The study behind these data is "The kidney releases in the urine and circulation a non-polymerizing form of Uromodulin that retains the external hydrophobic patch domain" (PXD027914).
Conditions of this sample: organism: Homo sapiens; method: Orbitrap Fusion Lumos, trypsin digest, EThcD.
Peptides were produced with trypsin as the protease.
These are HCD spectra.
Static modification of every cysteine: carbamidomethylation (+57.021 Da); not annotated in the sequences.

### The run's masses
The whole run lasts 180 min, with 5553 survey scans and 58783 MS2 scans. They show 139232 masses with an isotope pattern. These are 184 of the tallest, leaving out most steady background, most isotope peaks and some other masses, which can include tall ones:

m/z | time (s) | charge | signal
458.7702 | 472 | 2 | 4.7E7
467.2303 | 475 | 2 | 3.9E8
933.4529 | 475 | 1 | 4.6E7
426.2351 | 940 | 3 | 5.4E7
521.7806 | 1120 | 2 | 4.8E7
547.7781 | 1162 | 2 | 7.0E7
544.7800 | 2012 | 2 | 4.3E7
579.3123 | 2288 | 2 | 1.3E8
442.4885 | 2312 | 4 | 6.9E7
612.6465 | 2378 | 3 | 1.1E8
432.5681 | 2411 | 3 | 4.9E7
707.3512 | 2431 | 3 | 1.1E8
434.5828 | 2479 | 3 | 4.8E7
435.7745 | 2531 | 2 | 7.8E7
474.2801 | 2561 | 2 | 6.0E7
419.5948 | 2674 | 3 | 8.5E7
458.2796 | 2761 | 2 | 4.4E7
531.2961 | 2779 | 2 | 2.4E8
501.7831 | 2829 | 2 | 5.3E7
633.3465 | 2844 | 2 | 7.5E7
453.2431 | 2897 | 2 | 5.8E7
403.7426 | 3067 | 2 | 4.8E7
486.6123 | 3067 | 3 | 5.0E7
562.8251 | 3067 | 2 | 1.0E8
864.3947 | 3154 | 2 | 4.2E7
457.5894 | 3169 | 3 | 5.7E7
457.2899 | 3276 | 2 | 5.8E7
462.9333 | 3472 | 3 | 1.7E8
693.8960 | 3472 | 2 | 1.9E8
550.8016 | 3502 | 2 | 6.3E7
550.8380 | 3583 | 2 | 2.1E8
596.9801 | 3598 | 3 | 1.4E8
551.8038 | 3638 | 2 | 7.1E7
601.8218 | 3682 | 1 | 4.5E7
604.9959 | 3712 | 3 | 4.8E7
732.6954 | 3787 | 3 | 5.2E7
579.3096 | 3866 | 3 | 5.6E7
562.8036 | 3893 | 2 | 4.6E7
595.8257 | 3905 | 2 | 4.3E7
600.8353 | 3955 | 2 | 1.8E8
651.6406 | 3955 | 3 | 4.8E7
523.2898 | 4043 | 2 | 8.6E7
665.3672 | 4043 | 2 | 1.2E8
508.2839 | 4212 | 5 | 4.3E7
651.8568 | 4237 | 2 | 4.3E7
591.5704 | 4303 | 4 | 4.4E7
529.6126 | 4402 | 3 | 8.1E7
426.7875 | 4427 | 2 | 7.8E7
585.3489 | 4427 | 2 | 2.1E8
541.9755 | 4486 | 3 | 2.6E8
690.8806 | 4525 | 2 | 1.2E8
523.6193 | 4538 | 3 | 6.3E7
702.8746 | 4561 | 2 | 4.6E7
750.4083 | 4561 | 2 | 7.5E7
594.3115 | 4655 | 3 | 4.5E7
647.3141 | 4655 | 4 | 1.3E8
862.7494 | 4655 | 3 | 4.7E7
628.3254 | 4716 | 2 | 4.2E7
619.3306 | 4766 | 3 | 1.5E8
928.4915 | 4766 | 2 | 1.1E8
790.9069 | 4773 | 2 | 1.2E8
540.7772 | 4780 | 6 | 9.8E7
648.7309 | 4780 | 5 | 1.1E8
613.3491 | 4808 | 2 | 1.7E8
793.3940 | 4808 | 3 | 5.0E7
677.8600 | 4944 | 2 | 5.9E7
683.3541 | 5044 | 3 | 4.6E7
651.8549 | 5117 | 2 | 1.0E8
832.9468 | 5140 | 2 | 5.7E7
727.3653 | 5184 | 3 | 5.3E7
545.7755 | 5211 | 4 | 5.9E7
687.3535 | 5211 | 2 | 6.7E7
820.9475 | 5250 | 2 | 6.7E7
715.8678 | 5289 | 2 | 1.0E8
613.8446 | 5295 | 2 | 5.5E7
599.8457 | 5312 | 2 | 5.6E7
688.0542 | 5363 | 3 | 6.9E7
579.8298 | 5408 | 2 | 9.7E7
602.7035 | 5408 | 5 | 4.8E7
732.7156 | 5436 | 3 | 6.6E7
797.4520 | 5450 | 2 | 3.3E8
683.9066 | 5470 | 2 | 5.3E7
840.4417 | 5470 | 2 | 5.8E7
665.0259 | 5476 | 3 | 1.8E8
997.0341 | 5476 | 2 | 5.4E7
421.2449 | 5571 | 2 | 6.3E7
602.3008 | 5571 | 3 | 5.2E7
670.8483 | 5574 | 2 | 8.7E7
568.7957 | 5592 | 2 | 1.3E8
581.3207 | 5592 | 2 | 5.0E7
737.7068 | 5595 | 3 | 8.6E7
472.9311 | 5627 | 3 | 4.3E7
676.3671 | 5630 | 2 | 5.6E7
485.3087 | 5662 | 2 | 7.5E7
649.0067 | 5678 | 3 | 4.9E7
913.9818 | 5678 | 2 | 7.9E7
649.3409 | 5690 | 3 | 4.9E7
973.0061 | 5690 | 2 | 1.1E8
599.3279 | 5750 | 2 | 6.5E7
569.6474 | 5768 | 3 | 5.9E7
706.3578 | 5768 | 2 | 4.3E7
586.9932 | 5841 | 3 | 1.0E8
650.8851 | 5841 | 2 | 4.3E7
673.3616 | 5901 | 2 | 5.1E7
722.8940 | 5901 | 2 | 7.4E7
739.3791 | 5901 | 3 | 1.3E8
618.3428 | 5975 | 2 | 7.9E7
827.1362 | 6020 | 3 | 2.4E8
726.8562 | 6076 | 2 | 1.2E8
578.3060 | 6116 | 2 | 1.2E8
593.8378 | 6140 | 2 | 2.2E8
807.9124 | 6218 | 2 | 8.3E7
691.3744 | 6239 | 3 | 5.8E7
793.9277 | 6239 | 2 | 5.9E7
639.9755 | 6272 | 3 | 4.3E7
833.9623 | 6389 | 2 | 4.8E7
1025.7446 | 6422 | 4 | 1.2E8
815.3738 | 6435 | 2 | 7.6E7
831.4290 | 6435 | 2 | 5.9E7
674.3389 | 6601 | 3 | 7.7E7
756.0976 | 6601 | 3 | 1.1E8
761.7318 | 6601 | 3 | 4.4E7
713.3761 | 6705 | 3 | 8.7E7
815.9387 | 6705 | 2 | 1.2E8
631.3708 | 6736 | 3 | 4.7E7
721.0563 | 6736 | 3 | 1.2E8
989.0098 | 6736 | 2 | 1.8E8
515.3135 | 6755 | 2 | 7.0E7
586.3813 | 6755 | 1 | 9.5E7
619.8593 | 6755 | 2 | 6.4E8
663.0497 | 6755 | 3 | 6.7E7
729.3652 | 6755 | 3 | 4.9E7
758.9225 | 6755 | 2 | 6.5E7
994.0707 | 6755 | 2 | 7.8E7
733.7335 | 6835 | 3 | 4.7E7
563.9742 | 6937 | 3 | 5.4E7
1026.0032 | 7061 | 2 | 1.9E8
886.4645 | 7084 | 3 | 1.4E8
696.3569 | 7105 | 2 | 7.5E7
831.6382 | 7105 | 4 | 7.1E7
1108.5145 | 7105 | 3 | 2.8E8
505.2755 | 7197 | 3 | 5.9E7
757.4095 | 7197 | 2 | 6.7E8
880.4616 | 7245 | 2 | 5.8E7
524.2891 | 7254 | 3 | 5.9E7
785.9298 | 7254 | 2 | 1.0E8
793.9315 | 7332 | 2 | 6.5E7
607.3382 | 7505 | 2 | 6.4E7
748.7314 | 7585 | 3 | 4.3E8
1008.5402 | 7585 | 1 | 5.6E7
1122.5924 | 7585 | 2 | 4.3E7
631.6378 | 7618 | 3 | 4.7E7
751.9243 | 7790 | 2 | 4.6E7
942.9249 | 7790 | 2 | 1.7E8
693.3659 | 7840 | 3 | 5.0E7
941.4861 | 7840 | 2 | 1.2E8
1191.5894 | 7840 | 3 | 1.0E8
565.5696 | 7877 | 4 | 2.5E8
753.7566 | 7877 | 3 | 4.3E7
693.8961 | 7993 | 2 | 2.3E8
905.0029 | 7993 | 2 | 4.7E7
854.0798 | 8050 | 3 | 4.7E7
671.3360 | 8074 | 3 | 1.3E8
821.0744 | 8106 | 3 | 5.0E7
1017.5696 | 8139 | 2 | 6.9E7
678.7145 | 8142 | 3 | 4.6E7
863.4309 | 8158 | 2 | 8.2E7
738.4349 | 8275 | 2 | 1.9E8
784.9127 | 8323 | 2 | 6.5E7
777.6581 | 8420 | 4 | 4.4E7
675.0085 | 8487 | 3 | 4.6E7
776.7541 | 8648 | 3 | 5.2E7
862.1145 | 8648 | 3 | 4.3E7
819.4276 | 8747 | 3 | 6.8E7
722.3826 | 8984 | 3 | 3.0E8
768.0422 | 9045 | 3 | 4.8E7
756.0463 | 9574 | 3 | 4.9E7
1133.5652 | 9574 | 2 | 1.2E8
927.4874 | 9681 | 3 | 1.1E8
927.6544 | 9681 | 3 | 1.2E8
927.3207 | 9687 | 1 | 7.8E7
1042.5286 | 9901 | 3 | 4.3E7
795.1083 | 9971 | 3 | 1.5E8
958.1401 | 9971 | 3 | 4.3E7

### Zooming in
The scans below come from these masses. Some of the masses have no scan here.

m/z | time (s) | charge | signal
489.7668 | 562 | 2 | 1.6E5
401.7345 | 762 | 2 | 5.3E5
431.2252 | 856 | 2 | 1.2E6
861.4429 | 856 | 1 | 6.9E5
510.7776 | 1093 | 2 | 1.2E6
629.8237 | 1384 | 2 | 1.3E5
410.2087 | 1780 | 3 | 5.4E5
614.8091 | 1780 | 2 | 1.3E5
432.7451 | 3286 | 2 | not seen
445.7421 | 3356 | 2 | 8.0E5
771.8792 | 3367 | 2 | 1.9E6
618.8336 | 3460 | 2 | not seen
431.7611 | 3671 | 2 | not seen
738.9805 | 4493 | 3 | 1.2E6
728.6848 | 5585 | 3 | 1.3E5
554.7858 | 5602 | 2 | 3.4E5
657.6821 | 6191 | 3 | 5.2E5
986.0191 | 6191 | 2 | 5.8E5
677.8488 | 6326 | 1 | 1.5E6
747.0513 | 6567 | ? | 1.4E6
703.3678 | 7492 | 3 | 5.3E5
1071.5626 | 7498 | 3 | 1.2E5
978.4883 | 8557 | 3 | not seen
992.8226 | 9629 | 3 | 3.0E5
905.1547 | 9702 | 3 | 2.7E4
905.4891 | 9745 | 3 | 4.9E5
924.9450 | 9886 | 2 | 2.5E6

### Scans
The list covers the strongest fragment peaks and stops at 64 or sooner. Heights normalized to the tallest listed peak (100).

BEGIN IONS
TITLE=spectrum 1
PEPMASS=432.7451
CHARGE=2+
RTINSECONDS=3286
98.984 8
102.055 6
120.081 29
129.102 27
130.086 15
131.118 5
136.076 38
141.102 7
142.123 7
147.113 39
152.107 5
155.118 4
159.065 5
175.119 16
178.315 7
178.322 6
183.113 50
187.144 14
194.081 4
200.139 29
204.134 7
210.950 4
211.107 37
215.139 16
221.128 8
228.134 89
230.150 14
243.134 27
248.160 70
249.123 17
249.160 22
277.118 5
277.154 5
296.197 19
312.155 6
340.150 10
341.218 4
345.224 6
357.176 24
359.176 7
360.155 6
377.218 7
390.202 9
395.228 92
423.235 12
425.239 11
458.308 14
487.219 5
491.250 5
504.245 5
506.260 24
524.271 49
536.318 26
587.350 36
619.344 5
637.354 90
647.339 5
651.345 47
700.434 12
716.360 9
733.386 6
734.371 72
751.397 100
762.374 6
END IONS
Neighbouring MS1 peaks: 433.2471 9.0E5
Likeliest peptide: LNLEFTK
P(correct): 99%
Fragment annotation:
102.06: imm. E
120.08: imm. F
129.10: y(1)-18
130.09: y(1)-17
147.11: y(1)
200.14: a(2)
211.11: b(2)-17
215.14: LE-28 internal
221.13: FT-28 internal
228.13: b(2)
230.15: y(2)-18
243.13: LE internal
248.16: y(2)
249.12: FT internal
277.12: EF internal
341.22: b(3)
357.18: NLE internal
377.22: y(3)-18
390.20: LEF internal
395.23: y(3)
491.25: LEFT internal
504.25: NLEF internal
506.26: y(4)-18
524.27: y(4)
619.34: y(5)-18
637.35: y(5)
733.39: y(6)-18
734.37: y(6)-17
751.40: y(6)

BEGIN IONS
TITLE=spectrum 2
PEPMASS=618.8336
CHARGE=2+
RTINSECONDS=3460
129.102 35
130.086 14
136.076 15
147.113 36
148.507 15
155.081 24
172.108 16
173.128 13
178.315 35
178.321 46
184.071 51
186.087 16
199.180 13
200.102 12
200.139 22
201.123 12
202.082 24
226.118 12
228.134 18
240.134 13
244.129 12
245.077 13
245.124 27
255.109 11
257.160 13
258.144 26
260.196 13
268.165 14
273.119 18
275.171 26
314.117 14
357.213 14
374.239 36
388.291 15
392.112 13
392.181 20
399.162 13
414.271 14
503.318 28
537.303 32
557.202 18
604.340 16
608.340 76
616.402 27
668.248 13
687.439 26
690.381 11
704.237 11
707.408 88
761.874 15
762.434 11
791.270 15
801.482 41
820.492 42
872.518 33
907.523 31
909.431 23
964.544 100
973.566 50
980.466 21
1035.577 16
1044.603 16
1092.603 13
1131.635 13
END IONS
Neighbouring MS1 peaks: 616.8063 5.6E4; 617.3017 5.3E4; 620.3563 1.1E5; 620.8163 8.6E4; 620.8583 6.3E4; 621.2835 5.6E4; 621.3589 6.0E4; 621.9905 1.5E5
Likeliest peptide: GSGAGSLVAYVQK
P(correct): 99%
Fragment annotation:
129.10: y(1)-18
130.09: y(1)-17
136.08: imm. Y
147.11: y(1)
173.13: SL-28 internal
184.07: b(3)-18
186.09: GAG internal
200.14: VQ-28 internal
201.12: SL internal
202.08: b(3)
228.13: VQ internal
245.12: a(4)
255.11: b(4)-18
257.16: y(2)-18
258.14: y(2)-17
273.12: b(4)
275.17: y(2)
357.21: y(3)-17
374.24: y(3)
399.16: b(6)-18
537.30: y(4)
608.34: y(5)
690.38: y(6)-17
707.41: y(6)
820.49: y(7)
907.52: y(8)
964.54: y(9)
1035.58: y(10)
1092.60: y(11)

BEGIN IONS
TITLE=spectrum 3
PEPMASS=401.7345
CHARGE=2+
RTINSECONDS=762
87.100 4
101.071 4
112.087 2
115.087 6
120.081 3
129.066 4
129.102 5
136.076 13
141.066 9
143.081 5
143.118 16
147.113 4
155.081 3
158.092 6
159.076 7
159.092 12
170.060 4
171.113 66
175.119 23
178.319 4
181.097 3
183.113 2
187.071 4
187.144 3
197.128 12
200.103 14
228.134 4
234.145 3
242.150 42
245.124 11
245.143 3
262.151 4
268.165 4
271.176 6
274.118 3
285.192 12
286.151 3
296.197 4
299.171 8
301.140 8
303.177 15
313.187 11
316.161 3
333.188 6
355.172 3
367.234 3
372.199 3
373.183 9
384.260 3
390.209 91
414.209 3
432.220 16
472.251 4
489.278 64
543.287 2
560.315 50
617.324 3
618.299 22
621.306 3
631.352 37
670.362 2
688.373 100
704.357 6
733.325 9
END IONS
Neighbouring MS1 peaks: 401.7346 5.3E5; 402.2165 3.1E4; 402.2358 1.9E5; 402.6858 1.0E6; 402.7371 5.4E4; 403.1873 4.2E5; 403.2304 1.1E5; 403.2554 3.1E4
Likeliest peptide: unknown

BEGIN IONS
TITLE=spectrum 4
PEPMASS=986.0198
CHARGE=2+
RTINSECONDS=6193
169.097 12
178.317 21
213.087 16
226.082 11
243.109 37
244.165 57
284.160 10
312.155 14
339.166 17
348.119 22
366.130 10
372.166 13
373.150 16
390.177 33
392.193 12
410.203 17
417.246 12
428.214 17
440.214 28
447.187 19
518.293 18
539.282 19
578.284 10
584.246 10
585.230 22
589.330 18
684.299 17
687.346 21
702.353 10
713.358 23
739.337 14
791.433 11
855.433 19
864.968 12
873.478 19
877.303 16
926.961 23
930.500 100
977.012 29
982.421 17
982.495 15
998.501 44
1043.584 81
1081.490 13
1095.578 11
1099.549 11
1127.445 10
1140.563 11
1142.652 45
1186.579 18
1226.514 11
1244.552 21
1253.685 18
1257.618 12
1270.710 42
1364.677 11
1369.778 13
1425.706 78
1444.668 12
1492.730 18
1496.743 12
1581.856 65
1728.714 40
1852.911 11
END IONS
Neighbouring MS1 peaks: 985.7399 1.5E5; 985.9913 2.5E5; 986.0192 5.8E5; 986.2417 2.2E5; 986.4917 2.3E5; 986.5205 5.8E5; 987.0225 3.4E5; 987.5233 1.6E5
Likeliest peptide: QNFPDVQVIGGNIATGAAAK
P(correct): 99%
Fragment annotation:
213.09: PD internal
226.08: b(2)-17
243.11: b(2)
312.16: PDV internal
372.17: b(3)-18
373.15: b(3)-17
390.18: b(3)
417.25: y(5)
440.21: PDVQ internal
518.29: y(6)
539.28: PDVQV internal
584.25: b(5)-18
585.23: b(5)-17
589.33: y(7)
684.30: b(6)-17
791.43: y(17)^2+
864.97: y(18)^2+
873.48: y(10)
930.50: y(11)
977.01: precursor-18^2+
1043.58: y(12)
1142.65: y(13)
1253.69: y(14)-17
1270.71: y(14)
1369.78: y(15)
1581.86: y(17)

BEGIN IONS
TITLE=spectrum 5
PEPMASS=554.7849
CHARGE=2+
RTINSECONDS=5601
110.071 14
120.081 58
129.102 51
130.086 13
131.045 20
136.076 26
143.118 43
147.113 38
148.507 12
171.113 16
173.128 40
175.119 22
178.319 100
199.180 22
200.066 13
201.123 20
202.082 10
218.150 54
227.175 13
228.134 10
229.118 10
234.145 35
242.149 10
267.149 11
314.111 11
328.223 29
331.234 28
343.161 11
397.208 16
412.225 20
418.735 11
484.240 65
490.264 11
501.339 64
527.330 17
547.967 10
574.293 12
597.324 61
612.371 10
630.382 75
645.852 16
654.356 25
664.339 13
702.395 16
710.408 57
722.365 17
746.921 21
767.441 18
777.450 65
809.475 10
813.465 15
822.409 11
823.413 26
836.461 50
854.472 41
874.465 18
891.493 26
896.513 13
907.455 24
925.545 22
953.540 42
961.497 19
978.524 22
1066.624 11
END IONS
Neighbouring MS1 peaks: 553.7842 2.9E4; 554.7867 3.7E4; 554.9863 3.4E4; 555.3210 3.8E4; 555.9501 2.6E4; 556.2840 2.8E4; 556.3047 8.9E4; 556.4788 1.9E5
Likeliest peptide: (carb)-SSNFEGLIAK
P(correct): 85%
Fragment annotation:
120.08: imm. F
129.10: y(1)-18
130.09: y(1)-17
131.05: b(1)
147.11: y(1)
200.07: b(2)-18
201.12: y(2)-17
218.15: y(2)
314.11: b(3)-18
331.23: y(3)
501.34: y(5)
612.37: y(6)-18
630.38: y(6)
777.45: y(7)
874.47: y(8)-17
891.49: y(8)
961.50: y(9)-17
978.52: y(9)

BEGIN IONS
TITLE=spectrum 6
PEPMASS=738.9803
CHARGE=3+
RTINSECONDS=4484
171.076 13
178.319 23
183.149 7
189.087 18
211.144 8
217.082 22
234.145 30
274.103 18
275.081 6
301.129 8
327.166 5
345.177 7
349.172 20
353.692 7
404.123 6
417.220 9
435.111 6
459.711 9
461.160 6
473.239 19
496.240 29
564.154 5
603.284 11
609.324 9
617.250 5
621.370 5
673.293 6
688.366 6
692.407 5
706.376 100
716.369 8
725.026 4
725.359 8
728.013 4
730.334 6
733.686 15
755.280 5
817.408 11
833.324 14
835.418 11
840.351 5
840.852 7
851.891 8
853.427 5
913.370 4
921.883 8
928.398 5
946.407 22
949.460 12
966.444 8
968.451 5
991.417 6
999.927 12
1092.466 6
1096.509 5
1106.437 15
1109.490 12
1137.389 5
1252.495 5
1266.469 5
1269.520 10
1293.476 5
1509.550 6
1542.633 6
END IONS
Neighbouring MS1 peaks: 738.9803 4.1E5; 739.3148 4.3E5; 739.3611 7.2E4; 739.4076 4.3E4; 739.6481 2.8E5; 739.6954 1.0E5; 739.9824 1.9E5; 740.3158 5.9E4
Likeliest peptide: TDGVYHCICCNEPLFDSK
P(correct): 99%
Fragment annotation:
183.15: PL-28 internal
189.09: a(2)
211.14: PL internal
217.08: b(2)
234.15: y(2)
274.10: b(3)
275.08: CN internal
301.13: YH internal
345.18: y(6)-17^2+
349.17: y(3)
353.69: y(6)^2+
404.12: CNE internal
435.11: CCN internal
461.16: YHC internal
473.24: PLFD internal
496.24: y(4)
564.15: CCNE internal
609.32: y(5)
673.29: b(6)
688.37: y(6)-18
706.38: y(6)
755.28: b(12)^2+
817.41: y(7)-18
833.32: b(7)
835.42: y(7)
840.35: y(13)^2+
840.85: y(13)^2+ M+1
913.37: y(14)-17^2+
921.88: y(14)^2+
928.40: b(8)-18
946.41: b(8)
949.46: y(8)
999.93: y(16)^2+
1092.47: y(9)-17
1106.44: b(9)
1109.49: y(9)
1252.50: y(10)-17
1266.47: b(10)
1269.52: y(10)
1509.55: b(12)
1542.63: y(12)

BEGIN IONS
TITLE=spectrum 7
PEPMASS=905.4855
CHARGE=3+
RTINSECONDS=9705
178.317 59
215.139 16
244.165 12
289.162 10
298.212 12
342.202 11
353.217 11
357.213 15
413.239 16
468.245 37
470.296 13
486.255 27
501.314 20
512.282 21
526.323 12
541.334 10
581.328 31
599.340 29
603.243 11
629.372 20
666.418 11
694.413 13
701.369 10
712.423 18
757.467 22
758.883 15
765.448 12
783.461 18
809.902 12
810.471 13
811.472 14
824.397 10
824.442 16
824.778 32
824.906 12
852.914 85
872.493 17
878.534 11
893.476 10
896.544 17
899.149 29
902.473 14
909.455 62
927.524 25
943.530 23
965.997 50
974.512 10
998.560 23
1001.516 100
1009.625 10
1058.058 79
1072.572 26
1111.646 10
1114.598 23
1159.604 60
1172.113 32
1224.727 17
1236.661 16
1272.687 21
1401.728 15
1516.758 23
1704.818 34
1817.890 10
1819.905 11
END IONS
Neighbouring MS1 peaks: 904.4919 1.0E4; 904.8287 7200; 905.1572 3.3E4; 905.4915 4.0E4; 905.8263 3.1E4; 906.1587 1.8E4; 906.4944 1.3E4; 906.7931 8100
Likeliest peptide: ELKDIIAILGMDELSEADKQLVNR as its M+1 isotope
P(correct): 99%
Fragment annotation:
215.14: a(2)
289.16: y(2)
298.21: IIA internal
342.20: DII internal
353.22: b(3)-18
357.21: LKD internal
413.24: DIIA internal
468.25: b(4)-18
470.30: LKDI internal
486.26: b(4)
501.31: y(4)
581.33: b(5)-18
599.34: b(5)
629.37: y(5)
694.41: b(6)-18
701.37: y(12)^2+
712.42: b(6)
757.47: y(6)
758.88: y(13)^2+
765.45: b(7)-18
783.46: b(7)
824.40: y(14)^2+
824.44: y(22)^3+
824.78: y(22)^3+ M+1
852.91: y(15)^2+
872.49: y(7)
878.53: b(8)-18
896.54: b(8)
899.15: precursor-18^3+
909.46: y(16)^2+
943.53: y(8)
966.00: y(17)^2+
1001.52: y(18)^2+
1009.63: b(9)
1058.06: y(19)^2+
1072.57: y(9)
1114.60: y(20)^2+
1159.60: y(10)
1172.11: y(21)^2+
1272.69: y(11)
1401.73: y(12)
1516.76: y(13)
1704.82: y(15)
1817.89: y(16)

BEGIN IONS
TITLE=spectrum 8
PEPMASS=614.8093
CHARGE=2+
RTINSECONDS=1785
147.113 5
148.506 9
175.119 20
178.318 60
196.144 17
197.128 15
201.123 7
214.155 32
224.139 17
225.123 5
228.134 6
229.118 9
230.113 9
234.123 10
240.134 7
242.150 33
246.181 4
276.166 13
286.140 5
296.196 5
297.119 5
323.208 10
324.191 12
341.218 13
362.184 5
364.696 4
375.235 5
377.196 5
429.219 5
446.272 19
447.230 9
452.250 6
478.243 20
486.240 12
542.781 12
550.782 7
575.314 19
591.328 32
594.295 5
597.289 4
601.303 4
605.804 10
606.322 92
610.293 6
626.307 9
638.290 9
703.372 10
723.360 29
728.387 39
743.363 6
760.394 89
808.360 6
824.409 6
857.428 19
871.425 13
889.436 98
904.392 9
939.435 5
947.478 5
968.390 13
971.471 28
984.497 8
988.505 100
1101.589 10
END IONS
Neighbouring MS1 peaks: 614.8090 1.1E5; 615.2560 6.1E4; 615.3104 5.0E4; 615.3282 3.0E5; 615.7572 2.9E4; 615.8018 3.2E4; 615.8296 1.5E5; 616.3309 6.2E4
Likeliest peptide: GSLNEHLTAMR
P(correct): 99%
Fragment annotation:
175.12: y(1)
240.13: b(3)-18
364.70: y(6)^2+
377.20: y(3)
429.22: y(7)^2+
478.24: y(4)
486.24: y(8)^2+
542.78: y(9)^2+
591.33: y(5)
605.80: precursor-18^2+
610.29: a(6)
638.29: b(6)
728.39: y(6)
857.43: y(7)
971.47: y(8)
Probable second peptide in the scan: QLVEGQEAVTR, 2+, precursor 615.33. Ions: b(2) 242.15, y(2) 276.17, b(3) 341.22, y(3) 375.24, y(4) 446.27, y(5) 575.31, y(6) 703.37, y(7) 760.39, y(8) 889.44, y(9) 988.51, y(10) 1101.59

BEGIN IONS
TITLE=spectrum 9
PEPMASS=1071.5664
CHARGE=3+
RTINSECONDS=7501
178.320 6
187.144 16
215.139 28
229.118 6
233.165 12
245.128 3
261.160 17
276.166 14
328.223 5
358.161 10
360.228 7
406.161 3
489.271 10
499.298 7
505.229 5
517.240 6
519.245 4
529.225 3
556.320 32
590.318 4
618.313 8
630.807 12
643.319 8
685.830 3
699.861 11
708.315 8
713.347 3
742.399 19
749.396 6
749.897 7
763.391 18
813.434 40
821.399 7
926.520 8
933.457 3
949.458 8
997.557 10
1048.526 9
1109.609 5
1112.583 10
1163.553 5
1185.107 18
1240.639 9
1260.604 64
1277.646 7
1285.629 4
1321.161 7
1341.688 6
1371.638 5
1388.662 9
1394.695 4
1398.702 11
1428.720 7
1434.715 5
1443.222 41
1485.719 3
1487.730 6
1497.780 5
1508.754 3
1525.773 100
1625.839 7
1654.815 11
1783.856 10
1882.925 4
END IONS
Likeliest peptide: TLLPFSGQPYRPSPAIVQPDVQLSETDTR
P(correct): 90%
Fragment annotation:
187.14: a(2)
215.14: b(2)
276.17: y(2)
328.22: b(3)
517.24: PFSGQ internal
630.81: y(11)^2+
685.83: y(12)-18^2+
708.32: y(6)
821.40: y(7)
949.46: y(8)
1048.53: y(9)
1163.55: y(10)
1185.11: y(21)^2+
1260.60: y(11)
1277.65: y(23)^2+
1321.16: y(24)^2+
1371.64: y(12)-17
1388.66: y(12)
1394.70: y(25)^2+
1434.72: y(26)-17^2+
1443.22: y(26)^2+
1487.73: y(13)
1654.82: y(15)-17

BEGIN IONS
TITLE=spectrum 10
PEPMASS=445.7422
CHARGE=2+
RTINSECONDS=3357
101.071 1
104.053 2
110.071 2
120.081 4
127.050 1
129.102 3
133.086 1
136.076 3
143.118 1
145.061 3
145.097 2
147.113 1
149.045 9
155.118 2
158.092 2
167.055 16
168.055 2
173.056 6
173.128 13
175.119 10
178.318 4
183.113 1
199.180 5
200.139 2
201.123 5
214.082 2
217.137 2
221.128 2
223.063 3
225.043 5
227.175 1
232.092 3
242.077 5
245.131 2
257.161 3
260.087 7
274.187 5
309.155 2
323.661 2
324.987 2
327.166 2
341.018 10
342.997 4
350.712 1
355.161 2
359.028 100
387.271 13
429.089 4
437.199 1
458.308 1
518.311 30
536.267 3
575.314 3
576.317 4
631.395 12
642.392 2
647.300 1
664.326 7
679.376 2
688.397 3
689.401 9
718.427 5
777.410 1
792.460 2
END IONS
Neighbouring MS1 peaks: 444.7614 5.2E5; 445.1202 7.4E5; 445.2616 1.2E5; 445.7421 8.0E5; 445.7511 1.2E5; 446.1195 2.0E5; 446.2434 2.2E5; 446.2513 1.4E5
Likeliest peptide: DGSLMIVR
P(correct): 99%
Fragment annotation:
104.05: imm. M
145.06: a(2)
158.09: y(1)-17
173.06: b(2)
175.12: y(1)
232.09: a(3)
242.08: b(3)-18
257.16: y(2)-17
260.09: b(3)
274.19: y(2)
350.71: y(6)-18^2+
355.16: b(4)-18
387.27: y(3)
518.31: y(4)
631.40: y(5)
718.43: y(6)

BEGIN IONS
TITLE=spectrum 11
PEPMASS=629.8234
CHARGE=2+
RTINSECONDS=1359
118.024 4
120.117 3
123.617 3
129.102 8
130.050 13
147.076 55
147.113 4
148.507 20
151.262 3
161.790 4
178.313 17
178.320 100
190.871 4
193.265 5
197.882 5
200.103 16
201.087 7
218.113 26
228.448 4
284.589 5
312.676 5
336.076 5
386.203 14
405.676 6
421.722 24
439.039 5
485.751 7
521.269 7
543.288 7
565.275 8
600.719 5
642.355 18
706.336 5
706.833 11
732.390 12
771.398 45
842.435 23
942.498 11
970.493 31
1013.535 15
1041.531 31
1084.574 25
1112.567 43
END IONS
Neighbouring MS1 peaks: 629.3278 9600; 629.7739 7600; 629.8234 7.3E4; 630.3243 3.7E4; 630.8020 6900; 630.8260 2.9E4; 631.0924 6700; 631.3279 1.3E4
Likeliest peptide: RVEASVEAQAAQ
P(correct): 99%
Fragment annotation:
130.05: y(1)-17
147.08: y(1)
200.10: y(2)-18
201.09: y(2)-17
218.11: y(2)
312.68: b(6)-18^2+
386.20: b(7)^2+
421.72: b(8)^2+
485.75: b(9)^2+
521.27: b(10)^2+
543.29: b(5)
642.36: b(6)
771.40: b(7)
842.44: b(8)
942.50: a(9)
970.49: b(9)
1013.54: a(10)
1041.53: b(10)
1084.57: a(11)
1112.57: b(11)

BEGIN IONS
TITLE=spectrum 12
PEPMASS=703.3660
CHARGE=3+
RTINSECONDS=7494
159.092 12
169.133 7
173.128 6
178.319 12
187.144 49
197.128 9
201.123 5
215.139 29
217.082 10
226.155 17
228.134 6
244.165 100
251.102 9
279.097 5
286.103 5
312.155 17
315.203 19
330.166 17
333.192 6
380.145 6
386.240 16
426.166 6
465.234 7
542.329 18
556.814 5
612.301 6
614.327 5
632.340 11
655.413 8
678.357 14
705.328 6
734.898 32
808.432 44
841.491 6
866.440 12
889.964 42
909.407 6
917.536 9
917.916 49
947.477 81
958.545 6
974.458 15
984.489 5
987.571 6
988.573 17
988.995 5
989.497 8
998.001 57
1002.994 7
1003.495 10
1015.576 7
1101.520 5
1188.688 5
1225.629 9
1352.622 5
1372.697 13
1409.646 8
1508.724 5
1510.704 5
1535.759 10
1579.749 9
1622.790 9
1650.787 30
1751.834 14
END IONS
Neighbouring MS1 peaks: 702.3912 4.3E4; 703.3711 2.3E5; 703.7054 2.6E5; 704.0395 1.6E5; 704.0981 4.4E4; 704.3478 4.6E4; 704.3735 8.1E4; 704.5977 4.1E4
Likeliest peptide: LTDYFLQDRDWLGVAAPK
P(correct): 99%
Fragment annotation:
159.09: imm. W
187.14: a(2)
197.13: b(2)-18
215.14: b(2)
217.08: TD internal
226.16: y(2)-18
228.13: GVA internal
244.17: y(2)
251.10: DY-28 internal
279.10: DY internal
312.16: b(3)-18
315.20: y(3)
330.17: b(3)
380.15: TDY internal
386.24: y(4)
426.17: DYF internal
542.33: y(6)
556.81: y(10)^2+
614.33: y(11)^2+
655.41: y(7)
678.36: y(12)^2+
734.90: y(13)^2+
808.43: y(14)^2+
841.49: y(8)
889.96: y(15)^2+
947.48: y(16)^2+
989.00: y(17)-18^2+
989.50: y(17)-17^2+
998.00: y(17)^2+

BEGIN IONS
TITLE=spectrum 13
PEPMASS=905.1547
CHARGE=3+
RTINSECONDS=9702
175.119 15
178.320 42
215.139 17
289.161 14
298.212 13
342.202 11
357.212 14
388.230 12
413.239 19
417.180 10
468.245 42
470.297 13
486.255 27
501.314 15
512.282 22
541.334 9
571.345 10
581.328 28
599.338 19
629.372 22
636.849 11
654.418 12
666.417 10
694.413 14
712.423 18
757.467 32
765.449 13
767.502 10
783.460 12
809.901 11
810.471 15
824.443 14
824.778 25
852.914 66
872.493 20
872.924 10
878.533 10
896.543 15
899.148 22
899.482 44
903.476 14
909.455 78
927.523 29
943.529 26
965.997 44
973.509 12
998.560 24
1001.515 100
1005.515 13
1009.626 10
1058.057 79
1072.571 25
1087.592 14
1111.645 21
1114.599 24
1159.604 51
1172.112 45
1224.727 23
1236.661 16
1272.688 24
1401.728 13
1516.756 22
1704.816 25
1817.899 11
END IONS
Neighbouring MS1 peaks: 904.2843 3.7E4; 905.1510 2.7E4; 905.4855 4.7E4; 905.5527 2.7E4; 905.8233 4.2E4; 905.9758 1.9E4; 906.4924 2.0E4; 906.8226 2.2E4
Likeliest peptide: ELKDIIAILGMDELSEADKQLVNR
P(correct): 99%
Fragment annotation:
175.12: y(1)
215.14: a(2)
289.16: y(2)
298.21: IIA internal
342.20: DII internal
357.21: LKD internal
388.23: y(3)
413.24: DIIA internal
417.18: LGMD internal
468.25: b(4)-18
470.30: LKDI internal
486.26: b(4)
501.31: y(4)
571.35: a(5)
581.33: b(5)-18
599.34: b(5)
629.37: y(5)
636.85: y(11)^2+
694.41: b(6)-18
712.42: b(6)
757.47: y(6)
765.45: b(7)-18
783.46: b(7)
824.44: y(22)^3+
824.78: y(22)^3+ M+1
852.91: y(15)^2+
872.49: y(7)
878.53: b(8)-18
896.54: b(8)
899.15: precursor-18^3+
899.48: precursor-17^3+
909.46: y(16)^2+
943.53: y(8)
966.00: y(17)^2+
1001.52: y(18)^2+
1009.63: b(9)
1058.06: y(19)^2+
1072.57: y(9)
1114.60: y(20)^2+
1159.60: y(10)
1172.11: y(21)^2+
1272.69: y(11)
1401.73: y(12)
1516.76: y(13)
1704.82: y(15)
1817.90: y(16)

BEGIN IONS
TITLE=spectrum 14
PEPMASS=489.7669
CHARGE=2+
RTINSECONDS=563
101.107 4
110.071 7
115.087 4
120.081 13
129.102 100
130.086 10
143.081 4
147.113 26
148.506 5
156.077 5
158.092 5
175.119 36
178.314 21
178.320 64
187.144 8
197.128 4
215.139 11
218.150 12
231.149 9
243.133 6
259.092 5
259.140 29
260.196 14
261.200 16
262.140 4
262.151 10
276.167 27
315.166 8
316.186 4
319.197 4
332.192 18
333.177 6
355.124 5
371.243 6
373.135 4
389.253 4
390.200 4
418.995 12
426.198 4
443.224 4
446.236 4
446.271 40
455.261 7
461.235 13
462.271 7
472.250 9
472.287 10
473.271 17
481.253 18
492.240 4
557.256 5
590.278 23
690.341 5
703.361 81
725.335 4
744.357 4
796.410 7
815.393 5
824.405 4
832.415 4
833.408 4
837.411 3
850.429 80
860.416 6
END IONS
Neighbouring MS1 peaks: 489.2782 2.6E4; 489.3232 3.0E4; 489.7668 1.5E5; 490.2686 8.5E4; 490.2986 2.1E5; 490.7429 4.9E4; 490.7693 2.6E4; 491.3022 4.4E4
Likeliest peptide: KFLEENAK
P(correct): 99%
Fragment annotation:
101.11: a(1)
120.08: imm. F
129.10: y(1)-18
130.09: y(1)-17
147.11: y(1)
215.14: LE-28 internal
218.15: y(2)
243.13: LE internal
259.09: EE internal
276.17: b(2)
315.17: y(3)-17
332.19: y(3)
355.12: EEN-18 internal
371.24: b(3)-18
373.14: EEN internal
389.25: b(3)
390.20: FLE internal
443.22: y(4)-18
461.24: y(4)
481.25: precursor-17^2+
590.28: y(5)
703.36: y(6)
744.36: b(6)-17
815.39: b(7)-17
832.42: b(7)
833.41: y(7)-17
850.43: y(7)

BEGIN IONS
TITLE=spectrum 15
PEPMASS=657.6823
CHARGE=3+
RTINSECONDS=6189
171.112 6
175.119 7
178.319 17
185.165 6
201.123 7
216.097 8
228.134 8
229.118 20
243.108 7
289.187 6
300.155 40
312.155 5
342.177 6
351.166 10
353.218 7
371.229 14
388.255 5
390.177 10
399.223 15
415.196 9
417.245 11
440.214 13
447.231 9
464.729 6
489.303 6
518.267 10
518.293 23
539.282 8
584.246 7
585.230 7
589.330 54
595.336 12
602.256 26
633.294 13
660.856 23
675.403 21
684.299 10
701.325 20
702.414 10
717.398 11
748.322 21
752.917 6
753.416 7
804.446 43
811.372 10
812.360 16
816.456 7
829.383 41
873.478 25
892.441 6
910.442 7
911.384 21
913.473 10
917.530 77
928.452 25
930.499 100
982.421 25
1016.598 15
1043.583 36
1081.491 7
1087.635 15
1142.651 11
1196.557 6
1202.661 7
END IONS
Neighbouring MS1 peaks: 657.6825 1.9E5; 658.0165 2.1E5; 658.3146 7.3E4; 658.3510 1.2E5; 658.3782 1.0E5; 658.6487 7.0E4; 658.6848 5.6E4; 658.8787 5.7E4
Same neutral mass as scan 4, in a different charge state and at about the same time. Recurring here: that scan's b(3), y(5), y(6), y(7), y(10), y(11), y(12) and y(13).
Likeliest peptide: QNFPDVQVIGGNIATGAAAK
P(correct): 99%
Fragment annotation:
171.11: IG internal
201.12: y(2)-17
228.13: VQ internal
243.11: b(2)
289.19: y(3)
312.16: PDV internal
342.18: IGGN internal
390.18: b(3)
417.25: y(5)
440.21: PDVQ internal
518.29: y(6)
539.28: PDVQV internal
584.25: b(5)-18
585.23: b(5)-17
589.33: y(7)
602.26: b(5)
684.30: b(6)-17
701.33: b(6)
702.41: y(8)
811.37: b(7)-18
812.36: b(7)-17
816.46: y(9)
829.38: b(7)
873.48: y(10)
910.44: b(8)-18
913.47: y(11)-17
928.45: b(8)
930.50: y(11)
1043.58: y(12)
1142.65: y(13)

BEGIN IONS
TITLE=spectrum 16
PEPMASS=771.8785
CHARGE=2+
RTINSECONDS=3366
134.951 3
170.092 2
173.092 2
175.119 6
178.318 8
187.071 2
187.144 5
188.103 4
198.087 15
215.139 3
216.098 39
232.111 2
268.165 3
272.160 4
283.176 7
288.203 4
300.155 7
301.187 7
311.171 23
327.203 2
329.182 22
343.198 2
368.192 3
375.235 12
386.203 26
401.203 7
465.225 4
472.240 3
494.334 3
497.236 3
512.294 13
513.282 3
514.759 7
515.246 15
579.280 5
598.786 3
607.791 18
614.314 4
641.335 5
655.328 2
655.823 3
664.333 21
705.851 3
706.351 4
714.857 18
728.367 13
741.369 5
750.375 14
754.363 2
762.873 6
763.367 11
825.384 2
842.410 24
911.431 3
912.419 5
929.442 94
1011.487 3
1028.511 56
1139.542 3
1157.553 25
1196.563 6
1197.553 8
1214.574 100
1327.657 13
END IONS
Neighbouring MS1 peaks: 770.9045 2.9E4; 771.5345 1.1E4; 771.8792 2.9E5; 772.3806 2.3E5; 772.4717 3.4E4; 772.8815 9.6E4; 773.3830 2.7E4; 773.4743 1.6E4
Likeliest peptide: (carb)-ATLGEVSNSEHSLR
P(correct): 85%
Fragment annotation:
175.12: y(1)
187.07: GE internal
187.14: TL-28 internal
188.10: a(2)
198.09: b(2)-18
215.14: TL internal
216.10: b(2)
272.16: TLG internal
288.20: y(2)
300.16: LGE internal
301.19: a(3)
311.17: b(3)-18
329.18: b(3)
368.19: b(4)-18
375.24: y(3)
386.20: b(4)
401.20: TLGE internal
465.23: y(8)^2+
497.24: b(5)-18
512.29: y(4)
514.76: y(9)^2+
515.25: b(5)
579.28: y(10)^2+
598.79: y(11)-18^2+
607.79: y(11)^2+
614.31: b(6)
641.34: y(5)
655.33: y(12)-18^2+
655.82: y(12)-17^2+
664.33: y(12)^2+
705.85: y(13)-18^2+
706.35: y(13)-18^2+ M+1
714.86: y(13)^2+
728.37: y(6)
762.87: precursor-18^2+
763.37: precursor-17^2+
825.38: y(7)-17
842.41: y(7)
911.43: y(8)-18
912.42: y(8)-17
929.44: y(8)
1011.49: y(9)-17
1028.51: y(9)
1139.54: y(10)-18
1157.55: y(10)
1196.56: y(11)-18
1197.55: y(11)-17
1214.57: y(11)
1327.66: y(12)

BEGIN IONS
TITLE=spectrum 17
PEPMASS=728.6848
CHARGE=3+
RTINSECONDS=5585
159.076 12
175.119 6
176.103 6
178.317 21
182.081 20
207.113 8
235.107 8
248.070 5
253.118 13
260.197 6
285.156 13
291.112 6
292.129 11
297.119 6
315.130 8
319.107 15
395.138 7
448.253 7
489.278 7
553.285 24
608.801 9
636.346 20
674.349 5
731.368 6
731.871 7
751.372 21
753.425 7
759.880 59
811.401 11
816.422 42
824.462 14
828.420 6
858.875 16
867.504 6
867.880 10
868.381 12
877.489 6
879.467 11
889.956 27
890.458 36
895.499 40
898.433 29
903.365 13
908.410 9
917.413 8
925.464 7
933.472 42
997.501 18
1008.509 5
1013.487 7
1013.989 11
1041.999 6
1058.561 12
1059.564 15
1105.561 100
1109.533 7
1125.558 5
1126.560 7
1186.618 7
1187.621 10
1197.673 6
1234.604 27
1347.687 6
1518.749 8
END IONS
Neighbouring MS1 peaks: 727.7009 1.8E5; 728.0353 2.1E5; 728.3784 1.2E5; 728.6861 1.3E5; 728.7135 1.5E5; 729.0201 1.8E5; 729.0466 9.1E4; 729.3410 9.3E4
Likeliest peptide: TGCSFLGNIEPEKDFSVQR
P(correct): 99%
Fragment annotation:
159.08: b(2)
175.12: y(1)
207.11: SF-28 internal
235.11: SF internal
248.07: CS internal
285.16: LGN internal
291.11: a(3)
319.11: b(3)
395.14: CSF internal
489.28: y(4)
553.29: y(9)^2+
608.80: y(10)-18^2+
636.35: y(5)
674.35: y(11)^2+
731.37: y(12)^2+
731.87: y(12)^2+ M+1
751.37: y(6)
759.88: y(13)^2+
816.42: y(14)^2+
879.47: y(7)
889.96: y(15)^2+
890.46: y(15)^2+ M+1
933.47: y(16)^2+
1008.51: y(8)
1013.49: y(17)^2+
1013.99: y(17)^2+ M+1
1042.00: y(18)^2+
1105.56: y(9)
1234.60: y(10)
1347.69: y(11)
1518.75: y(13)

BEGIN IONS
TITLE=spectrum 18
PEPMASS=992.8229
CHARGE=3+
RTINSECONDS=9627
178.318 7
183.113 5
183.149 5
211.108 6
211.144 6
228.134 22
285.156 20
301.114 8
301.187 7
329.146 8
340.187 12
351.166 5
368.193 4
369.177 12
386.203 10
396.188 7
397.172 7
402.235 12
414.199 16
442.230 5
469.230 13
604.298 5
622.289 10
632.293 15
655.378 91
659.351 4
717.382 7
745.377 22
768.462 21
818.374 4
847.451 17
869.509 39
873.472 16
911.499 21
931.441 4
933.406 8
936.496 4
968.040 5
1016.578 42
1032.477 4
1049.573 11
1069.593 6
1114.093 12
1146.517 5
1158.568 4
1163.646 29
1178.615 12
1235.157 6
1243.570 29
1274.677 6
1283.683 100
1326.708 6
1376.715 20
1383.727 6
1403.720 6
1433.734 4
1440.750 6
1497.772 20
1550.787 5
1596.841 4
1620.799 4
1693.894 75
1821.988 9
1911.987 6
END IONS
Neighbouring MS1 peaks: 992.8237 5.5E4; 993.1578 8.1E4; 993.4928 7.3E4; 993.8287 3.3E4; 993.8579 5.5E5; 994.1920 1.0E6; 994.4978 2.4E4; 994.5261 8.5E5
Likeliest peptide: (carb)-GLDIDQLPHVVNFELPNVDEDYVHR
P(correct): 35%
Fragment annotation:
329.15: b(3)
442.23: b(4)
622.29: y(10)^2+
818.37: y(6)
933.41: y(7)
1032.48: y(8)
1146.52: y(9)
1243.57: y(10)
1620.80: b(14)

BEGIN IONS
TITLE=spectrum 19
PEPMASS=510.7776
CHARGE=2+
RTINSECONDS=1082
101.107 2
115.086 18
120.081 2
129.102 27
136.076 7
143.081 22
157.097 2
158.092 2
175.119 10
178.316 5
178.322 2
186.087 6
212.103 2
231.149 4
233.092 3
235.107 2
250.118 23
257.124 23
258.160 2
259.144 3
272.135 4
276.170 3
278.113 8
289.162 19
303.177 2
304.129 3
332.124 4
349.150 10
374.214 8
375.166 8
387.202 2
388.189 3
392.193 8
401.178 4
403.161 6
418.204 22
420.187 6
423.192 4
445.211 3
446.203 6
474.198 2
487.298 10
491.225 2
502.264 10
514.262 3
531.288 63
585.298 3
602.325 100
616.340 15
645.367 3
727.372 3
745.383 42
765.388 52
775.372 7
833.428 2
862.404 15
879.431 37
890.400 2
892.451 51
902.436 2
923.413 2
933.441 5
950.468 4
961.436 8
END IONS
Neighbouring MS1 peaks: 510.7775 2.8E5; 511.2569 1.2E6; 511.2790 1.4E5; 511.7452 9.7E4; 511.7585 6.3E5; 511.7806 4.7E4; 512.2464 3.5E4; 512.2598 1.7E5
Likeliest peptide: KFEELAGAR
P(correct): 99%
Fragment annotation:
101.11: a(1)
120.08: imm. F
158.09: y(1)-17
175.12: y(1)
258.16: b(2)-18
259.14: b(2)-17
276.17: b(2)
303.18: y(3)
374.21: y(4)
387.20: b(3)-18
388.19: b(3)-17
487.30: y(5)
502.26: precursor-17^2+
616.34: y(6)
727.37: y(7)-18
745.38: y(7)
892.45: y(8)
Probable second peptide in the scan: AANYALENR, 2+, precursor 511.26. Ions: b(2) 143.08, b(3) 257.12, y(2) 289.16, y(3) 418.20, b(4) 420.19, b(5) 491.23, y(4) 531.29, y(5) 602.33, y(6) 765.39, y(7) 879.43, y(8) 950.47

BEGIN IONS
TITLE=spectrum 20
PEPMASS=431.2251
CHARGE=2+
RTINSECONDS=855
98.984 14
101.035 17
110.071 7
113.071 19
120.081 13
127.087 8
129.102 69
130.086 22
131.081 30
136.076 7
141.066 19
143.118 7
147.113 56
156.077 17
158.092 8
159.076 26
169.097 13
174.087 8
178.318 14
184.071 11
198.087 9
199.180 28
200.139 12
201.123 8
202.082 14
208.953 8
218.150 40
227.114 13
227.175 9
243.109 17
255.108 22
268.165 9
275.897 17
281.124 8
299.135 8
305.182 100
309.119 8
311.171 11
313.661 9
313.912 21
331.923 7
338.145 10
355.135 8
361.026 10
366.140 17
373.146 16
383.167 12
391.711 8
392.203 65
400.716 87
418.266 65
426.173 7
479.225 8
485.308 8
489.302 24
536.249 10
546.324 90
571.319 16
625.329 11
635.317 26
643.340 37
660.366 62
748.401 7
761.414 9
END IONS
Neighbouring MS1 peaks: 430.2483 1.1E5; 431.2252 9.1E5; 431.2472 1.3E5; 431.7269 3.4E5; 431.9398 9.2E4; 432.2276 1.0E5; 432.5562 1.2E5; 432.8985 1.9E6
Likeliest peptide: (carb)-GTNGAISAK
P(correct): 85%
Fragment annotation:
101.04: b(1)
129.10: y(1)-18
130.09: y(1)-17
131.08: SA-28 internal
141.07: SA-18 internal
147.11: y(1)
159.08: SA internal
174.09: a(2)
184.07: b(2)-18
200.14: y(2)-18
201.12: y(2)-17
202.08: b(2)
218.15: y(2)
243.11: NGA internal
305.18: y(3)
355.14: b(4)-18
373.15: b(4)
418.27: y(4)
426.17: b(5)-18
489.30: y(5)
546.32: y(6)
643.34: y(7)-17
660.37: y(7)
761.41: y(8)

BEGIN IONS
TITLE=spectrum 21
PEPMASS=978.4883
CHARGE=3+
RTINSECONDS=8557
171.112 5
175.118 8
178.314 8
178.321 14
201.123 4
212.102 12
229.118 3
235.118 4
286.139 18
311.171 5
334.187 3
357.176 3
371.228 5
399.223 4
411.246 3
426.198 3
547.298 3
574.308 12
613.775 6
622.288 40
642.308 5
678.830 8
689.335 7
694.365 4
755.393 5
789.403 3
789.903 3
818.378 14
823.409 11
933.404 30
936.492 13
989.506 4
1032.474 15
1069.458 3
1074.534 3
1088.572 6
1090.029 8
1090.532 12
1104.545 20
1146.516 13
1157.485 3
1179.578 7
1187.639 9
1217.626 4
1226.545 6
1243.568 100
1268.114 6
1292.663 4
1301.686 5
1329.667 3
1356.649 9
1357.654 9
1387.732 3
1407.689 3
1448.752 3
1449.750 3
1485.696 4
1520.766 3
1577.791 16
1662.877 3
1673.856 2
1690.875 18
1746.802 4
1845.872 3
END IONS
Likeliest peptide: GLDIDQLPHVVNFELPNVDEDYVHR
P(correct): 99%
Fragment annotation:
171.11: b(2)
175.12: y(1)
201.12: LD-28 internal
212.10: PN internal
229.12: LD internal
235.12: PH internal
286.14: b(3)
311.17: PNV internal
334.19: PHV internal
357.18: IDQ internal
371.23: a(4)
399.22: b(4)
411.25: y(3)
426.20: PNVD internal
547.30: PHVVN internal
574.31: y(4)
613.78: y(10)-17^2+
622.29: y(10)^2+
642.31: b(6)
678.83: y(11)^2+
689.34: y(5)
694.37: PHVVNF internal
755.39: b(7)
789.40: b(14)^2+
789.90: b(14)^2+ M+1
818.38: y(6)
933.40: y(7)
989.51: b(9)
1032.47: y(8)
1088.57: b(10)
1090.03: y(18)^2+
1090.53: y(18)^2+ M+1
1146.52: y(9)
1187.64: b(11)
1226.55: y(10)-17
1243.57: y(10)
1268.11: y(21)^2+
1301.69: b(12)
1356.65: y(11)
1357.65: y(11) M+1
1448.75: b(13)
1449.75: b(13) M+1
1485.70: y(12)
1577.79: b(14)
1662.88: a(15)
1673.86: b(15)-17
1690.88: b(15)
1746.80: y(14)
1845.87: y(15)

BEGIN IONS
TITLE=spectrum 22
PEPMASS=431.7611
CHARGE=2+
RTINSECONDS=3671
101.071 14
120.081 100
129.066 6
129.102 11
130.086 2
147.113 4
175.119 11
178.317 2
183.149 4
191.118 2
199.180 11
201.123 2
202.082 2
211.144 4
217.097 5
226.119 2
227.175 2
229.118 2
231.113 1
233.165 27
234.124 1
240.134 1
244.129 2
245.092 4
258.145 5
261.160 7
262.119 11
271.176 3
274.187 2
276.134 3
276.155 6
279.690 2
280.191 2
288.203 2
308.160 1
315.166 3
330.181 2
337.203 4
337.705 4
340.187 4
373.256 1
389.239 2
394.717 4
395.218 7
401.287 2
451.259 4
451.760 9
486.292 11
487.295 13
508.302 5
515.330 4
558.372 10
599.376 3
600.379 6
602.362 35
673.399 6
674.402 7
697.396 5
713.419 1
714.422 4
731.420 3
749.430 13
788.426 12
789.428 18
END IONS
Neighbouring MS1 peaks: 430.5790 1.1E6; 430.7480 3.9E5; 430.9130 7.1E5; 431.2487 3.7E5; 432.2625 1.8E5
Likeliest peptide: LFSNIIR
P(correct): 80%
Could also be: LFSQVLR (10%)
Fragment annotation for the first candidate:
120.08: imm. F
175.12: y(1)
199.18: II-28 internal
202.08: SN internal
227.18: II internal
233.17: a(2)
261.16: b(2)
271.18: y(2)-17
288.20: y(2)
315.17: SNI internal
330.18: b(3)-18
401.29: y(3)
515.33: y(4)
602.36: y(5)
731.42: y(6)-18
749.43: y(6)
Probable second peptide in the scan: GAFLIDDKGVVR, 3+, precursor 430.58. Ions: b(2) 129.07, y(2) 274.19, b(3) 276.13, y(3) 373.26, y(5) 558.37, y(6) 673.40, y(7) 788.43

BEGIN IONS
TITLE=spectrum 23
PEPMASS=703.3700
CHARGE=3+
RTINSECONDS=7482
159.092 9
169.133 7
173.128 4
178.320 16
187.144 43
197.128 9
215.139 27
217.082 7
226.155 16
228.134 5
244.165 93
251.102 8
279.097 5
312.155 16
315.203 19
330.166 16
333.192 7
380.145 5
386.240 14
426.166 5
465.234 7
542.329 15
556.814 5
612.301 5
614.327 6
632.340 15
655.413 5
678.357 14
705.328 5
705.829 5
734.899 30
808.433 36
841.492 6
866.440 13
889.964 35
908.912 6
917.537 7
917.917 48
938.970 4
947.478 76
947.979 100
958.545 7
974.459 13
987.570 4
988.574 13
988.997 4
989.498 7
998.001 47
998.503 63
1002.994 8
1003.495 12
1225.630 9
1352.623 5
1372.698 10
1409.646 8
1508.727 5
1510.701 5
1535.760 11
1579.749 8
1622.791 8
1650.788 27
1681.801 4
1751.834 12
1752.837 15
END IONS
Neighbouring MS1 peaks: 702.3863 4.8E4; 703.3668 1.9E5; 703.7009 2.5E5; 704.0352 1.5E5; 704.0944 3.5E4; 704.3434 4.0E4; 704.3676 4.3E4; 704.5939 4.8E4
The same precursor as scan 12 and at about the same time. Recurring here: that scan's y(10)^2+, y(11)^2+, y(12)^2+, y(13)^2+, y(14)^2+, y(15)^2+, y(16)^2+ and y(17)^2+.
Likeliest peptide: LTDYFLQDRDWLGVAAPK
P(correct): 90%
Fragment annotation:
159.09: imm. W
187.14: a(2)
197.13: b(2)-18
215.14: b(2)
217.08: TD internal
226.16: y(2)-18
228.13: GVA internal
244.17: y(2)
251.10: DY-28 internal
279.10: DY internal
312.16: b(3)-18
315.20: y(3)
330.17: b(3)
380.15: TDY internal
386.24: y(4)
426.17: DYF internal
542.33: y(6)
556.81: y(10)^2+
614.33: y(11)^2+
655.41: y(7)
678.36: y(12)^2+
734.90: y(13)^2+
808.43: y(14)^2+
841.49: y(8)
889.96: y(15)^2+
938.97: y(16)-17^2+
947.48: y(16)^2+
947.98: y(16)^2+ M+1
989.00: y(17)-18^2+
989.50: y(17)-18^2+ M+1
998.00: y(17)^2+
998.50: y(17)^2+ M+1

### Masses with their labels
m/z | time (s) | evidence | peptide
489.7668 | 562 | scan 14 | KFLEENAK
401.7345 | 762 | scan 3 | unassigned
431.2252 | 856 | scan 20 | (carb)-GTNGAISAK
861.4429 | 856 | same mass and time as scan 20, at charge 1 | (carb)-GTNGAISAK
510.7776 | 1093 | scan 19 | KFEELAGAR
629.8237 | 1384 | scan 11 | RVEASVEAQAAQ
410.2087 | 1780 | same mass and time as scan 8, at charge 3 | GSLNEHLTAMR
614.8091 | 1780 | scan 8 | GSLNEHLTAMR
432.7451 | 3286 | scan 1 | LNLEFTK
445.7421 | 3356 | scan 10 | DGSLMIVR
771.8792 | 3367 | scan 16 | (carb)-ATLGEVSNSEHSLR
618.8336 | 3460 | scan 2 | GSGAGSLVAYVQK
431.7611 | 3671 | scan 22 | LFSNIIR (uncertain)
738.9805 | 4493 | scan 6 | TDGVYHCICCNEPLFDSK
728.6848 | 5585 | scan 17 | TGCSFLGNIEPEKDFSVQR
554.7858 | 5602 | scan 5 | (carb)-SSNFEGLIAK
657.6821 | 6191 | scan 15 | QNFPDVQVIGGNIATGAAAK
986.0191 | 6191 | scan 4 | QNFPDVQVIGGNIATGAAAK
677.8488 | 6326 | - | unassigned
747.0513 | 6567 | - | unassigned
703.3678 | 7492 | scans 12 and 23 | LTDYFLQDRDWLGVAAPK
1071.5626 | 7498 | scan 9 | TLLPFSGQPYRPSPAIVQPDVQLSETDTR
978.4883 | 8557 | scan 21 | GLDIDQLPHVVNFELPNVDEDYVHR
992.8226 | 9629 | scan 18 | (carb)-GLDIDQLPHVVNFELPNVDEDYVHR (only a guess)
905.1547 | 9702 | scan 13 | ELKDIIAILGMDELSEADKQLVNR
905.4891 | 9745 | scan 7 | ELKDIIAILGMDELSEADKQLVNR as its M+1 isotope
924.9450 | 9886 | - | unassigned